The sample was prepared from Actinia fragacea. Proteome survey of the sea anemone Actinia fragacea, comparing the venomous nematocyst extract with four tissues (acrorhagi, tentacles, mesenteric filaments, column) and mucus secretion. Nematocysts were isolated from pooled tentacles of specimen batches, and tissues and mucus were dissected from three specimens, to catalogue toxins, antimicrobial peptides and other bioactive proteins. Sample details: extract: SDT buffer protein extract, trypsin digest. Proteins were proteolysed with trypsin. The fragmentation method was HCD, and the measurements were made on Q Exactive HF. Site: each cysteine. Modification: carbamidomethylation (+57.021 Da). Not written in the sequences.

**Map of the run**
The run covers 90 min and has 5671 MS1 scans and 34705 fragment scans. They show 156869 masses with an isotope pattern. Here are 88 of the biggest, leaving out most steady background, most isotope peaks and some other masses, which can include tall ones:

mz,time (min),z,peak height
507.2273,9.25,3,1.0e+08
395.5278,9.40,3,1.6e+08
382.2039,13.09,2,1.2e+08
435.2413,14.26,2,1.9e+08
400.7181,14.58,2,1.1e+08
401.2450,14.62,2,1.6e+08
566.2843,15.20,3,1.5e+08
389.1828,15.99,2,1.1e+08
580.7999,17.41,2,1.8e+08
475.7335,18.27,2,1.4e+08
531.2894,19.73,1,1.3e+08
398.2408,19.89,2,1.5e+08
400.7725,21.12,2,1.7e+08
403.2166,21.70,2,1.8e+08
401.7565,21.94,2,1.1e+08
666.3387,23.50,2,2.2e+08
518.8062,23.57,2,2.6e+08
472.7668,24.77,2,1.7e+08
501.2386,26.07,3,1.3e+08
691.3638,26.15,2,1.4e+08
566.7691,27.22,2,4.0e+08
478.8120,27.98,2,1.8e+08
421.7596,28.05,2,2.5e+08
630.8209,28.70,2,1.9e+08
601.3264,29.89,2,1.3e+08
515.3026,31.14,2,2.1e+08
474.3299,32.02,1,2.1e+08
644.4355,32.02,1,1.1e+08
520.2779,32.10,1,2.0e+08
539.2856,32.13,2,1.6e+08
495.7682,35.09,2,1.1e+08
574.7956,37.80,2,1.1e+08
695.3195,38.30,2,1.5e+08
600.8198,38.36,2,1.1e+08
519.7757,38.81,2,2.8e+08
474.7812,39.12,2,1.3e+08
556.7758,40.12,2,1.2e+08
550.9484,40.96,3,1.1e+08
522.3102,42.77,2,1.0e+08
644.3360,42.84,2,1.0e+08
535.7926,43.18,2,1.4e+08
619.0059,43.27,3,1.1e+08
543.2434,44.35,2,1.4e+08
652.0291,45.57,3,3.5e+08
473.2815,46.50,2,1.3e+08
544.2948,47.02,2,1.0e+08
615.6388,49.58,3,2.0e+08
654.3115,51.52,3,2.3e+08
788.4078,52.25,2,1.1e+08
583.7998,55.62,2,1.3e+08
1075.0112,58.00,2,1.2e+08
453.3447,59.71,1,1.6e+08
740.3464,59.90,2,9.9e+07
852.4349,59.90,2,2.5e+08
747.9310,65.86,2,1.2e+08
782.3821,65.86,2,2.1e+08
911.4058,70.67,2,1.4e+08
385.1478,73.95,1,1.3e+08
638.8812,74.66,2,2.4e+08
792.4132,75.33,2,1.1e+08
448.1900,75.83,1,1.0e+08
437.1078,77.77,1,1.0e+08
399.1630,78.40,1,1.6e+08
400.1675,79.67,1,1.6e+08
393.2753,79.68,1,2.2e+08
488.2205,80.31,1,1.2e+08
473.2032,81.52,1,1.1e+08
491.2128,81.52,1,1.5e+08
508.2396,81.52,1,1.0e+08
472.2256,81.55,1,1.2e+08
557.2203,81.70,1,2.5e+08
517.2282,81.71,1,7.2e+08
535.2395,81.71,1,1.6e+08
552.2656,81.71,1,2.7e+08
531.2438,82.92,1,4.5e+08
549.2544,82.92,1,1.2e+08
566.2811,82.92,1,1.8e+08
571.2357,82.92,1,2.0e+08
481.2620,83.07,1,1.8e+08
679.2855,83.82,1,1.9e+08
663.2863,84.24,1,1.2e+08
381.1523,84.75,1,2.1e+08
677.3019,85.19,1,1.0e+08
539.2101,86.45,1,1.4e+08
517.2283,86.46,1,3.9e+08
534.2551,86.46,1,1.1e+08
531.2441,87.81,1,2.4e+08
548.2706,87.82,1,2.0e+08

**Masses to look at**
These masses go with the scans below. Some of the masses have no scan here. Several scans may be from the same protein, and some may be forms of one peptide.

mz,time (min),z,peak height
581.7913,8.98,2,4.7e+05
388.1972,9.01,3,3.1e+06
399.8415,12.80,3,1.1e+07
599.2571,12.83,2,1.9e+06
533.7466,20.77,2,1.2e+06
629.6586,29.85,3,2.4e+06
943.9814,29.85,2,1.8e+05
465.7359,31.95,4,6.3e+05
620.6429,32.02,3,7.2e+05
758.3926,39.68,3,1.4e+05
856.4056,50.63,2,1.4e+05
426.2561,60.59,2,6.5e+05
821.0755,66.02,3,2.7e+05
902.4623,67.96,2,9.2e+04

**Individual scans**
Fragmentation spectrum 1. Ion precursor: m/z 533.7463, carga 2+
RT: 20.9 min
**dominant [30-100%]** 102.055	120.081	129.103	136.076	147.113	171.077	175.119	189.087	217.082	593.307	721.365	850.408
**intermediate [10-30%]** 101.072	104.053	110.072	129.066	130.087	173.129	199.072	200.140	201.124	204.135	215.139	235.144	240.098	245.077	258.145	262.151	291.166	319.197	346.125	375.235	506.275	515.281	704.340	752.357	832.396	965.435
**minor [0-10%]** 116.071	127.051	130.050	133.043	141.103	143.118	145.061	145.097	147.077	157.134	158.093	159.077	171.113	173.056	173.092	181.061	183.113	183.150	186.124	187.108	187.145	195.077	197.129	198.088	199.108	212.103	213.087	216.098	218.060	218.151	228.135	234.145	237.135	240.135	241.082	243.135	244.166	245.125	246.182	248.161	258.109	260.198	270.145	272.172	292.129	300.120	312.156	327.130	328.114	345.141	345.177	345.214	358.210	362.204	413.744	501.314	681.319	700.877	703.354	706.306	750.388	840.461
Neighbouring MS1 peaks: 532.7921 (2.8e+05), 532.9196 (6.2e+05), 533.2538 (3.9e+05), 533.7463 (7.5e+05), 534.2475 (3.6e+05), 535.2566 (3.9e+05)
Fragment matches: 175.119 = y1 +R | 262.151 = y2 +S | 375.235 = y3 +L | 506.275 = y4 +M | 593.307 = y5 +S | 721.365 = y6 +Q | 850.408 = y7 +E | 965.435 = y8 +D | 217.082 = b2 +TD | 346.125 = b3 +E | 158.093 = y1-NH3 | 245.125 = y2-NH3 | 358.210 = y3-NH3 | 703.354 = y6-H2O | 704.340 = y6-NH3 | 832.396 = y7-H2O | 199.072 = b2-H2O | 328.114 = b3-H2O | 189.087 = a2 | 327.130 = int(EQS-H2O) | 345.141 = int(EQS) | 101.072 = Imm-Q | 102.055 = Imm-E | 104.053 = Imm-M
Sequences that fit:
  TDEQSMLSR (prob. 0.99)
Source protein: Ragulator complex protein LAMTOR1 (LOC116292594, A0A6P8HHC1, Actinia tenebrosa)

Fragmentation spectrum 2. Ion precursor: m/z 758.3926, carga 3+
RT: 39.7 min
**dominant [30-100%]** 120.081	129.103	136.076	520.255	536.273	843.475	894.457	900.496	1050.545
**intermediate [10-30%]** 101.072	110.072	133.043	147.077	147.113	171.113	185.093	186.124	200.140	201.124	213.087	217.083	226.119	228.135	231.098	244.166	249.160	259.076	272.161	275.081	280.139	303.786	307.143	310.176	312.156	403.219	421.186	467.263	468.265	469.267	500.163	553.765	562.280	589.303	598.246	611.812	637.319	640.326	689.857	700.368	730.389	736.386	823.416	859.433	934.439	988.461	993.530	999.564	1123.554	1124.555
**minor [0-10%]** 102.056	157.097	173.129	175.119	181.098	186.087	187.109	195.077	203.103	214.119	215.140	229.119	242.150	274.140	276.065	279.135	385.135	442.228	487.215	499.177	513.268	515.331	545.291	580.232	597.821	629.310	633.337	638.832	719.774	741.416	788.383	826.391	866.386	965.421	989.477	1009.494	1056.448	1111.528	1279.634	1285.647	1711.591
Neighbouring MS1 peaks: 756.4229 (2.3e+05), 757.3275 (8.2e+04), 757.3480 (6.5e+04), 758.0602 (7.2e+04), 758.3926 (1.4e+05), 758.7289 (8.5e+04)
Fragment matches: 147.113 = y1 +K | 310.176 = y2 +Y | 536.273 = y4 +PE | 637.319 = y5 +T | 736.386 = y6 +V | 823.416 = y7 +S | 894.457 = y8 +A | 993.530 = y9 +V | 1050.545 = y10 +G | 1123.554 = b9 | 562.280 = b9++ | 611.812 = b10++ +V | 1279.634 = b11 +G | 640.326 = b11++ | 689.857 = b12++ +V | 129.103 = y1-H2O | 147.077 = y2-NH3++ | 553.765 = b9-NH3++ | 228.135 = int(GVA) | 102.056 = Imm-E | 120.081 = Imm-F | 136.076 = Imm-Y | 1124.555 = b9 iso1
Sequences that fit:
  YKRPTFTDNVGVASVTPEYK via the M+1 peak (prob. 0.99)
Source protein: Sushi, von Willebrand factor type A, EGF and pentraxin domain-containing protein 1-like (LOC116290653, A0A6P8HLT5, Actinia tenebrosa)

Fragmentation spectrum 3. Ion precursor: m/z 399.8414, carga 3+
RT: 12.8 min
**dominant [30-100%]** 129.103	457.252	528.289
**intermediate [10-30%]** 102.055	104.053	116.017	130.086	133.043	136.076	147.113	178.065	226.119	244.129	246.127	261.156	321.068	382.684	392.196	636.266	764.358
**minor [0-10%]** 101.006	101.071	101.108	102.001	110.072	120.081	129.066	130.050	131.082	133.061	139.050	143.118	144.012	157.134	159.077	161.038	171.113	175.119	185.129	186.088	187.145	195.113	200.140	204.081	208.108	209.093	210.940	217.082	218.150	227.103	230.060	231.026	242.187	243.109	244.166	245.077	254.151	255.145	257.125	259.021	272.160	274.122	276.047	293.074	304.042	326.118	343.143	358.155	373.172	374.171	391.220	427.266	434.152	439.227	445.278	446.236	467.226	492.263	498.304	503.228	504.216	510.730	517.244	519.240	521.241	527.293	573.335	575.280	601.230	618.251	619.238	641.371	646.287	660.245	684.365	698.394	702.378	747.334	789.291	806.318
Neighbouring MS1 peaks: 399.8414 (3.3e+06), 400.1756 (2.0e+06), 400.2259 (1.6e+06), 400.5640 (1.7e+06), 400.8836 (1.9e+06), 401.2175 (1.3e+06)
Fragment matches: 147.113 = y1 +K | 261.156 = y2 +N | 131.082 = y2++ | 392.196 = y3 +M | 521.241 = y4 +E | 636.266 = y5 +D | 764.358 = y6 +K | 382.684 = y6++ | 439.227 = y7++ +I | 519.240 = y8++ +C | 321.068 = b2 +CC | 434.152 = b3 +I | 806.318 = b6 +KDE | 129.103 = y1-H2O | 130.086 = y1-NH3 | 244.129 = y2-NH3 | 503.228 = y4-H2O | 504.216 = y4-NH3 | 618.251 = y5-H2O | 619.238 = y5-NH3 | 747.334 = y6-NH3 | 374.171 = y6-NH3++ | 510.730 = y8-NH3++ | 660.245 = b5-NH3 | 789.291 = b6-NH3 | 133.043 = a1 | 293.074 = a2 | 373.172 = int(KDE) | 517.244 = int(CIKD) | 101.108 = Imm-K | 102.055 = Imm-E | 104.053 = Imm-M
Sequences that fit:
  CCIKDEMNK (prob. 0.99)
Source protein: Melanotransferrin-like (LOC116303713, A0A6P8IS45, Actinia tenebrosa)

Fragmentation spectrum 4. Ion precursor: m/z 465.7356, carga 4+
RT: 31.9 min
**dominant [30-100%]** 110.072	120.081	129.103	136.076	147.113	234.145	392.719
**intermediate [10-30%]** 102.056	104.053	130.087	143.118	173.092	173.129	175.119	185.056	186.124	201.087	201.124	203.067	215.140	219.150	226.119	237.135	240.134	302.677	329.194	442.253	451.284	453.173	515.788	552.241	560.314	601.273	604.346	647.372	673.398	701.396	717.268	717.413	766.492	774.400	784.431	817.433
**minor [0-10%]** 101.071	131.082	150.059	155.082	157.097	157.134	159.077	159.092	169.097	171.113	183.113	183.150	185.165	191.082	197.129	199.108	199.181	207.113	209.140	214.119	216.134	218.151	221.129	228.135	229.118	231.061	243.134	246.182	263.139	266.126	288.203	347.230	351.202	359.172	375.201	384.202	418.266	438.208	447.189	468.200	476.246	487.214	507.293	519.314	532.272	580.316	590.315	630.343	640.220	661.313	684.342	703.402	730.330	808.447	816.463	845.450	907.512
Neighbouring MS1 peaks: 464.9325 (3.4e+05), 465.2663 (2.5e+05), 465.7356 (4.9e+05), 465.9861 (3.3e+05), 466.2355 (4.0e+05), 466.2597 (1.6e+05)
Fragment matches: 147.113 = y1 +K | 234.145 = y2 +S | 347.230 = y3 +I | 418.266 = y4 +A | 519.314 = y5 +T | 647.372 = y6 +Q | 784.431 = y7 +H | 392.719 = y7++ | 442.253 = y8++ +V | 515.788 = y9++ +F | 231.061 = b2 +DD | 717.268 = b6 | 129.103 = y1-H2O | 130.087 = y1-NH3 | 216.134 = y2-H2O | 201.124 = y4-NH3++ | 630.343 = y6-NH3 | 384.202 = y7-NH3++ | 203.067 = a2 | 438.208 = int(HQTA) | 487.214 = int(DNKE) | 101.071 = Imm-Q | 102.056 = Imm-E | 110.072 = Imm-H | 120.081 = Imm-F
Sequences that fit:
  DDNKEDIFVHQTAISK (prob. 0.99)
Source protein: Y-box-binding protein 1-like (LOC116302651, A0A6P8IMT1, Actinia tenebrosa)

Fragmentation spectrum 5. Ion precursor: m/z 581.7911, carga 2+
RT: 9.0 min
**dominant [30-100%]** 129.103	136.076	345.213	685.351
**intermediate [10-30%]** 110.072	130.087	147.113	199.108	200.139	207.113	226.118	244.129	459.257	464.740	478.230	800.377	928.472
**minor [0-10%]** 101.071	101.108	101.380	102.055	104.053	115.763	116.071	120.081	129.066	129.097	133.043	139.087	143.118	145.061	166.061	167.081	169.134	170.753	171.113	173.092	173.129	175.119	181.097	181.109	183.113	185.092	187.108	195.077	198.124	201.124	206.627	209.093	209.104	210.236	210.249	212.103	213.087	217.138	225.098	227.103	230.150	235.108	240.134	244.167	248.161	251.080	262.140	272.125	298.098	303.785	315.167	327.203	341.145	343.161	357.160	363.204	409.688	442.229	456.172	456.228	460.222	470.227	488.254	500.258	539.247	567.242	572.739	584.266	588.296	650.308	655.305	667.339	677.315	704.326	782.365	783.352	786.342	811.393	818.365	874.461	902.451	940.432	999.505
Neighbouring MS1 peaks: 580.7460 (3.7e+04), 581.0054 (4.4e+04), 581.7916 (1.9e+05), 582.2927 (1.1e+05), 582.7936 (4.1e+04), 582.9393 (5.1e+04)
Fragment matches: 147.113 = y1 +K | 248.161 = y2 +T | 345.213 = y3 +P | 459.257 = y4 +N | 588.296 = y5 +E | 685.351 = y6 +P | 800.377 = y7 +D | 928.472 = y8 +K | 464.740 = y8++ | 999.505 = y9 +A | 500.258 = y9++ | 235.108 = b2 +YA | 363.204 = b3 +K | 478.230 = b4 +D | 704.326 = b6 +PE | 818.365 = b7 +N | 409.688 = b7++ | 129.103 = y1-H2O | 130.087 = y1-NH3 | 230.150 = y2-H2O | 327.203 = y3-H2O | 442.229 = y4-NH3 | 667.339 = y6-H2O | 782.365 = y7-H2O | 783.352 = y7-NH3 | 456.228 = y8-NH3++ | 460.222 = b4-H2O | 207.113 = a2 | 171.113 = int(PT-CO) | 181.097 = int(PT-H2O) | 185.092 = int(DP-CO) | 199.108 = int(PT) | 200.139 = int(AK) | 209.093 = int(PE-H2O) | 212.103 = int(NP) | 213.087 = int(DP) | 227.103 = int(PE) | 244.129 = int(KD) | 315.167 = int(AKD) | 341.145 = int(PEN) | 456.172 = int(DPEN) | 470.227 = int(KDPE) | 539.247 = int(PENPT) | 101.108 = Imm-K | 102.055 = Imm-E | 136.076 = Imm-Y
Sequences that fit:
  YAKDPENPTK (prob. 0.99)
Source protein: Large ribosomal subunit protein uL22 (LOC116294631, A0A6P8HZM7, Actinia tenebrosa)

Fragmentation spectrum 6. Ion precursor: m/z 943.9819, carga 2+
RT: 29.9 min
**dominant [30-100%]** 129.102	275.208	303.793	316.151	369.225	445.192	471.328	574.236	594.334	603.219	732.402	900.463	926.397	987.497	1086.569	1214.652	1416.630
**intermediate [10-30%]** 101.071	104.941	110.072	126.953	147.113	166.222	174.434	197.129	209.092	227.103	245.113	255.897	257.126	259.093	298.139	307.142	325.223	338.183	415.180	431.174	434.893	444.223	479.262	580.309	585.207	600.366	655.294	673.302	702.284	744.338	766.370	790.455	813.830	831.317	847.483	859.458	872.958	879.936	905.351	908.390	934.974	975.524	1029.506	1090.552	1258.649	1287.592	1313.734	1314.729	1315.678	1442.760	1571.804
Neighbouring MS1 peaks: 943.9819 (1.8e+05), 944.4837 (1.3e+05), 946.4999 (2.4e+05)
Fragment matches: 147.113 = y1 +K | 275.208 = y2 +K | 471.328 = y4 +PV | 600.366 = y5 +E | 987.497 = y8 +EEE | 1086.569 = y9 +V | 1214.652 = y10 +K | 1313.734 = y11 +V | 1442.760 = y12 +E | 1571.804 = y13 +E | 245.113 = b2 +[+42.0106]-TT | 316.151 = b3 +A | 445.192 = b4 +E | 574.236 = b5 +E | 673.302 = b6 +V | 900.463 = b8 +KV | 1029.506 = b9 +E | 1287.592 = b11 +EE | 1416.630 = b12 +E | 129.102 = y1-H2O | 227.103 = b2-H2O | 298.139 = b3-H2O | 655.294 = b6-H2O | 934.974 = precursor-H2O++ | 197.129 = int(PV) | 259.093 = int(EE) | 325.223 = int(PVK) | 431.174 = int(TAEE) | 1314.729 = y11 iso1
Sequences that fit:
  [+42.0106]-TTAEEVKVEEEEPVKK (prob. 0.99)
Source protein: Y-box-binding protein 1-like (LOC116302651, A0A6P8IMT1, Actinia tenebrosa)

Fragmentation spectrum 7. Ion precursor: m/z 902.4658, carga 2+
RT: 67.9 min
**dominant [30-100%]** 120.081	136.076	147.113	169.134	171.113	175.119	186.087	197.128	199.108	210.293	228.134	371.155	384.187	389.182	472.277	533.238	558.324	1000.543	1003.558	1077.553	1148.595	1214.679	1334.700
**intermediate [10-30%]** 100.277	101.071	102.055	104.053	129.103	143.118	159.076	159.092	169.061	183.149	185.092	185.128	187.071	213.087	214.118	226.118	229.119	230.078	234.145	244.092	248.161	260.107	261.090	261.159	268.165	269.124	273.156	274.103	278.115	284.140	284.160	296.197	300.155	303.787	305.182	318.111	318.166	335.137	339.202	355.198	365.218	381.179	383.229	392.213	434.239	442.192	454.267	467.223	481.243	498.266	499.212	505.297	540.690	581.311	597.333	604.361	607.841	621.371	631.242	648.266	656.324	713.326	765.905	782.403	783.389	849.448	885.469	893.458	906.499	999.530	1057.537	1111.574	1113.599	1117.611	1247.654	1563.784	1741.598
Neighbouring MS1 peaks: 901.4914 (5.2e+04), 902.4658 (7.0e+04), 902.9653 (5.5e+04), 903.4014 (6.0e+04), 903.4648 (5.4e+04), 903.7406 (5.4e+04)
Fragment matches: 147.113 = y1 +K | 234.145 = y2 +S | 305.182 = y3 +A | 392.213 = y4 +S | 505.297 = y5 +I | 604.361 = y6 +V | 849.448 = y8 +NM | 1077.553 = y10 +DI | 1148.595 = y11 +A | 1247.654 = y12 +V | 1334.700 = y13 +S | 765.905 = y15++ +PV | 159.076 = b2 +SA | 274.103 = b3 +D | 371.155 = b4 +P | 656.324 = b7 +VSV | 129.103 = y1-H2O | 893.458 = precursor-H2O++ | 284.160 = int(PVS) | 300.155 = int(ADI) | 383.229 = int(PVSV) | 454.267 = int(PVSVA) | 104.053 = Imm-M
Sequences that fit:
  SADPVSVADINMVISASK (prob. 0.99)
Source protein: Ragulator complex protein LAMTOR1 (LOC116292594, A0A6P8HHC1, Actinia tenebrosa)

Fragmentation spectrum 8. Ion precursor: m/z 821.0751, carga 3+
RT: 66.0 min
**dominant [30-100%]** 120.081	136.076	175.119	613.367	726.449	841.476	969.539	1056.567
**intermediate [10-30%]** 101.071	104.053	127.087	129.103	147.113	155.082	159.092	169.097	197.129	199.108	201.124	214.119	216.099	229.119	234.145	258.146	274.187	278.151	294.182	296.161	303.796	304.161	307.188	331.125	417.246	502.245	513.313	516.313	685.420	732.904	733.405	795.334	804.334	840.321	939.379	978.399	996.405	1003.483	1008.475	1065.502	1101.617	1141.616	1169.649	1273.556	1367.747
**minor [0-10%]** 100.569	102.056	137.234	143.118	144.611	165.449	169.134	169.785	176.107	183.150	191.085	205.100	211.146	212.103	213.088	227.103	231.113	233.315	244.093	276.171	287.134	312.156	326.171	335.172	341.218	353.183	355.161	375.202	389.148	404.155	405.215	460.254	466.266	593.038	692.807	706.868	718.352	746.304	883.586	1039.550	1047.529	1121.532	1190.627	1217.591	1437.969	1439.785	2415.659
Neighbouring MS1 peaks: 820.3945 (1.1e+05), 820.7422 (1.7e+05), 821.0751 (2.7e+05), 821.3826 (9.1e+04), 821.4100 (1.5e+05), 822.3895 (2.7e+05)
Fragment matches: 175.119 = y1 +R | 304.161 = y2 +E | 417.246 = y3 +I | 516.313 = y4 +V | 613.367 = y5 +P | 307.188 = y5++ | 726.449 = y6 +L | 841.476 = y7 +D | 969.539 = y8 +Q | 1056.567 = y9 +S | 1169.649 = y10 +I | 1367.747 = y12 +PT | 732.904 = y13++ +P | 258.146 = b3 +LGS | 840.321 = b8 | 939.379 = b9 +V | 996.405 = b10 +G | 287.134 = y2-NH3 | 1039.550 = y9-NH3 | 978.399 = b10-H2O | 1273.556 = b13-H2O | 143.118 = a2 | 127.087 = int(GP-CO) | 155.082 = int(GP) | 169.134 = int(PV-CO) | 183.150 = int(LP-CO) | 197.129 = int(PV) | 199.108 = int(PT) | 201.124 = int(IS) | 211.146 = int(LP) | 216.099 = int(SQ) | 229.119 = int(DL) | 244.093 = int(QD) | 278.151 = int(PPT-H2O) | 296.161 = int(PPT) | 326.171 = int(DLP) | 331.125 = int(SQD) | 353.183 = int(GPPT) | 101.071 = Imm-Q | 102.056 = Imm-E | 136.076 = Imm-Y | 733.405 = y13++ iso1
Sequences that fit:
  LGSYSCGDVGPPTISQDLPVIER via the M+1 peak (prob. 0.99)
Source protein: Sushi, von Willebrand factor type A, EGF and pentraxin domain-containing protein 1-like (LOC116290653, A0A6P8HLT5, Actinia tenebrosa)

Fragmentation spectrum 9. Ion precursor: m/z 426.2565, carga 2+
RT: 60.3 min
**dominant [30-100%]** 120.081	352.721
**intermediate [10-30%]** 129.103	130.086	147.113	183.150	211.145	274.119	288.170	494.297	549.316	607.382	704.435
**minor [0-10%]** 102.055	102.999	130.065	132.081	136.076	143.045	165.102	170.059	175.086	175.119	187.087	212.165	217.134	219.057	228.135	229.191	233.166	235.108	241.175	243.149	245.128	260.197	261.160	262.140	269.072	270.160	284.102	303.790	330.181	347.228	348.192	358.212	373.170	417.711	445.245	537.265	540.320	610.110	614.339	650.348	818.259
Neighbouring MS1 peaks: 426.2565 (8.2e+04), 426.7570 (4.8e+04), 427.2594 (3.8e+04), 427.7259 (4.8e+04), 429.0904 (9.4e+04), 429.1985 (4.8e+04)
Fragment matches: 147.113 = y1 +K | 260.197 = y2 +L | 347.228 = y3 +S | 494.297 = y4 +F | 607.382 = y5 +L | 704.435 = y6 +P | 352.721 = y6++ | 245.128 = b2 +FP | 358.212 = b3 +L | 129.103 = y1-H2O | 130.086 = y1-NH3 | 217.134 = a2 | 183.150 = int(PL-CO) | 211.145 = int(PL) | 233.166 = int(LF-CO) | 235.108 = int(FS) | 261.160 = int(LF) | 330.181 = int(LFS-H2O) | 348.192 = int(LFS) | 445.245 = int(PLFS) | 120.081 = Imm-F
Sequences that fit:
  FPLFSLK (prob. 0.99)
Source protein: Probable aminopeptidase NPEPL1 (LOC116306163, A0A6P8IY42, Actinia tenebrosa)

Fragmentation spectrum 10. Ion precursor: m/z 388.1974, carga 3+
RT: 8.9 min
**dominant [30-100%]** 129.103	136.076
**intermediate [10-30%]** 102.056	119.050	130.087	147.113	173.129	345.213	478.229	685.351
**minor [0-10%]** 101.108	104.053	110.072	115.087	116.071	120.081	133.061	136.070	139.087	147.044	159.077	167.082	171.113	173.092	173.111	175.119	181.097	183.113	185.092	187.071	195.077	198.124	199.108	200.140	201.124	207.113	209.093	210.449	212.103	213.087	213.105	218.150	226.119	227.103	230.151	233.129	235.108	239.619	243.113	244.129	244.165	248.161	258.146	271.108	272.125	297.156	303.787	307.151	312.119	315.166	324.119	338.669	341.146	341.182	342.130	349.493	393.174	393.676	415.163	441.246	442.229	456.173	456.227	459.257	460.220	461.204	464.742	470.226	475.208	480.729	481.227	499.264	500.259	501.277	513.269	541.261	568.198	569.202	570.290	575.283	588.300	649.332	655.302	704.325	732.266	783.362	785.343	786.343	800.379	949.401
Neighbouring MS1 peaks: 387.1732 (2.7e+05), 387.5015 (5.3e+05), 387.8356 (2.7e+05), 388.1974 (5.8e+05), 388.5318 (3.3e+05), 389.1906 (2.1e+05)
The same neutral mass as scan 5, at another charge and at about the same time. Recurring here: that scan's y2, y3, y4, y5, y6, y7, y8++ and y9++.
Fragment matches: 147.113 = y1 +K | 248.161 = y2 +T | 345.213 = y3 +P | 173.111 = y3++ | 459.257 = y4 +N | 588.300 = y5 +E | 685.351 = y6 +P | 800.379 = y7 +D | 464.742 = y8++ +K | 500.259 = y9++ +A | 235.108 = b2 +YA | 478.229 = b4 +KD | 239.619 = b4++ | 575.283 = b5 +P | 704.325 = b6 +E | 129.103 = y1-H2O | 130.087 = y1-NH3 | 230.151 = y2-H2O | 116.071 = y2-NH3++ | 441.246 = y4-H2O | 442.229 = y4-NH3 | 570.290 = y5-H2O | 456.227 = y8-NH3++ | 460.220 = b4-H2O | 461.204 = b4-NH3 | 207.113 = a2 | 171.113 = int(PT-CO) | 181.097 = int(PT-H2O) | 185.092 = int(DP-CO) | 199.108 = int(PT) | 200.140 = int(AK) | 209.093 = int(PE-H2O) | 212.103 = int(NP) | 213.087 = int(DP) | 227.103 = int(PE) | 244.129 = int(KD) | 315.166 = int(AKD) | 324.119 = int(DPE-H2O) | 341.146 = int(PEN) | 341.182 = int(KDP) | 342.130 = int(DPE) | 456.173 = int(DPEN) | 470.226 = int(KDPE) | 101.108 = Imm-K | 102.056 = Imm-E | 136.076 = Imm-Y
Sequences that fit:
  YAKDPENPTK (prob. 0.99)
Source protein: Large ribosomal subunit protein uL22 (LOC116294631, A0A6P8HZM7, Actinia tenebrosa)

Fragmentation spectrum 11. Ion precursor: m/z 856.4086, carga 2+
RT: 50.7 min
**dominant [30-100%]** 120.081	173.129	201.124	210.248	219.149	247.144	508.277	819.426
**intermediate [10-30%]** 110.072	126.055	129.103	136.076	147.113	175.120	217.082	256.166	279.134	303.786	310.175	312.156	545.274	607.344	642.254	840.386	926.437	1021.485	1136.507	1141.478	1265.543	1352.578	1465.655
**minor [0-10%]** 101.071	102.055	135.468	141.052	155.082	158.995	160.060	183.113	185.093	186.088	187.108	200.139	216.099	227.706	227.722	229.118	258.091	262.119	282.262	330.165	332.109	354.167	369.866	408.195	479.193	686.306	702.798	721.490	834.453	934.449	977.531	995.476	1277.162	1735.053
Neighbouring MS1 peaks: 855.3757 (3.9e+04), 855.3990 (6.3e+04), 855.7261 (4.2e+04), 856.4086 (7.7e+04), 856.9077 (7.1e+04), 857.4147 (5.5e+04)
Fragment matches: 147.113 = y1 +K | 310.175 = y2 +Y | 508.277 = y4 +PT | 607.344 = y5 +V | 819.426 = y7 +PD | 934.449 = y8 +D | 1021.485 = y9 +S | 1136.507 = y10 +D | 1265.543 = y11 +E | 1352.578 = y12 +S | 1465.655 = y13 +L | 247.144 = b2 +FV | 129.103 = y1-H2O | 219.149 = a2 | 173.129 = int(LS-CO) | 183.113 = int(LS-H2O) | 201.124 = int(LS) | 217.082 = int(SE) | 312.156 = int(PDV) | 330.165 = int(LSE) | 332.109 = int(SED) | 102.055 = Imm-E | 120.081 = Imm-F | 136.076 = Imm-Y
Sequences that fit:
  FVLSEDSDPDVPTYK (prob. 0.99)
Source protein: DELTA-alicitoxin-Pse2b-like (LOC116306183, A0A6P8J3B4, Actinia tenebrosa)

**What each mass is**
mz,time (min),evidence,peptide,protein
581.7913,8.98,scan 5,YAKDPENPTK,Large ribosomal subunit protein uL22 (A0A6P8HZM7)
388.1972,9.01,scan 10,YAKDPENPTK,Large ribosomal subunit protein uL22 (A0A6P8HZM7)
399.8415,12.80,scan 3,CCIKDEMNK,Melanotransferrin-like (A0A6P8IS45)
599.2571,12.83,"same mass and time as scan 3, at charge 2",CCIKDEMNK,Melanotransferrin-like (A0A6P8IS45)
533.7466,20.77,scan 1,TDEQSMLSR,Ragulator complex protein LAMTOR1 (A0A6P8HHC1)
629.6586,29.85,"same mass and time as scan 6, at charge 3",[+42.0106]-TTAEEVKVEEEEPVKK,Y-box-binding protein 1-like (A0A6P8IMT1)
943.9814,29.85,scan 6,[+42.0106]-TTAEEVKVEEEEPVKK,Y-box-binding protein 1-like (A0A6P8IMT1)
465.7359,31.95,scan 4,DDNKEDIFVHQTAISK,Y-box-binding protein 1-like (A0A6P8IMT1)
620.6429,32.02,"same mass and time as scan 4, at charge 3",DDNKEDIFVHQTAISK,Y-box-binding protein 1-like (A0A6P8IMT1)
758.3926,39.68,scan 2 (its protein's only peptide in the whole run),YKRPTFTDNVGVASVTPEYK via the M+1 peak,"Sushi, von Willebrand factor type A, EGF and pentraxin domain-containing protein 1-like (A0A6P8HLT5) (rests on one peptide)"
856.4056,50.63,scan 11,FVLSEDSDPDVPTYK,DELTA-alicitoxin-Pse2b-like (A0A6P8J3B4)
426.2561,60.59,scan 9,FPLFSLK,Probable aminopeptidase NPEPL1 (A0A6P8IY42)
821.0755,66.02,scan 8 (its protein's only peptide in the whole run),LGSYSCGDVGPPTISQDLPVIER via the M+1 peak,"Sushi, von Willebrand factor type A, EGF and pentraxin domain-containing protein 1-like (A0A6P8HLT5) (rests on one peptide)"
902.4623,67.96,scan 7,SADPVSVADINMVISASK,Ragulator complex protein LAMTOR1 (A0A6P8HHC1)

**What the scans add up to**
- Scans 1 and 7: 2 peptides of Ragulator complex protein LAMTOR1 (LOC116292594, A0A6P8HHC1, Actinia tenebrosa). These scans cover residues 53-61 and 123-140 of its 164 residues.
- Scans 2 and 8: 2 peptides of Sushi, von Willebrand factor type A, EGF and pentraxin domain-containing protein 1-like (LOC116290653, A0A6P8HLT5, Actinia tenebrosa). These scans cover residues 510-529 and 748-770 of its 870 residues.
- Scans 4 and 6: 2 peptides of Y-box-binding protein 1-like (LOC116302651, A0A6P8IMT1, Actinia tenebrosa). These scans cover residues 2-17 and 42-57 of its 284 residues.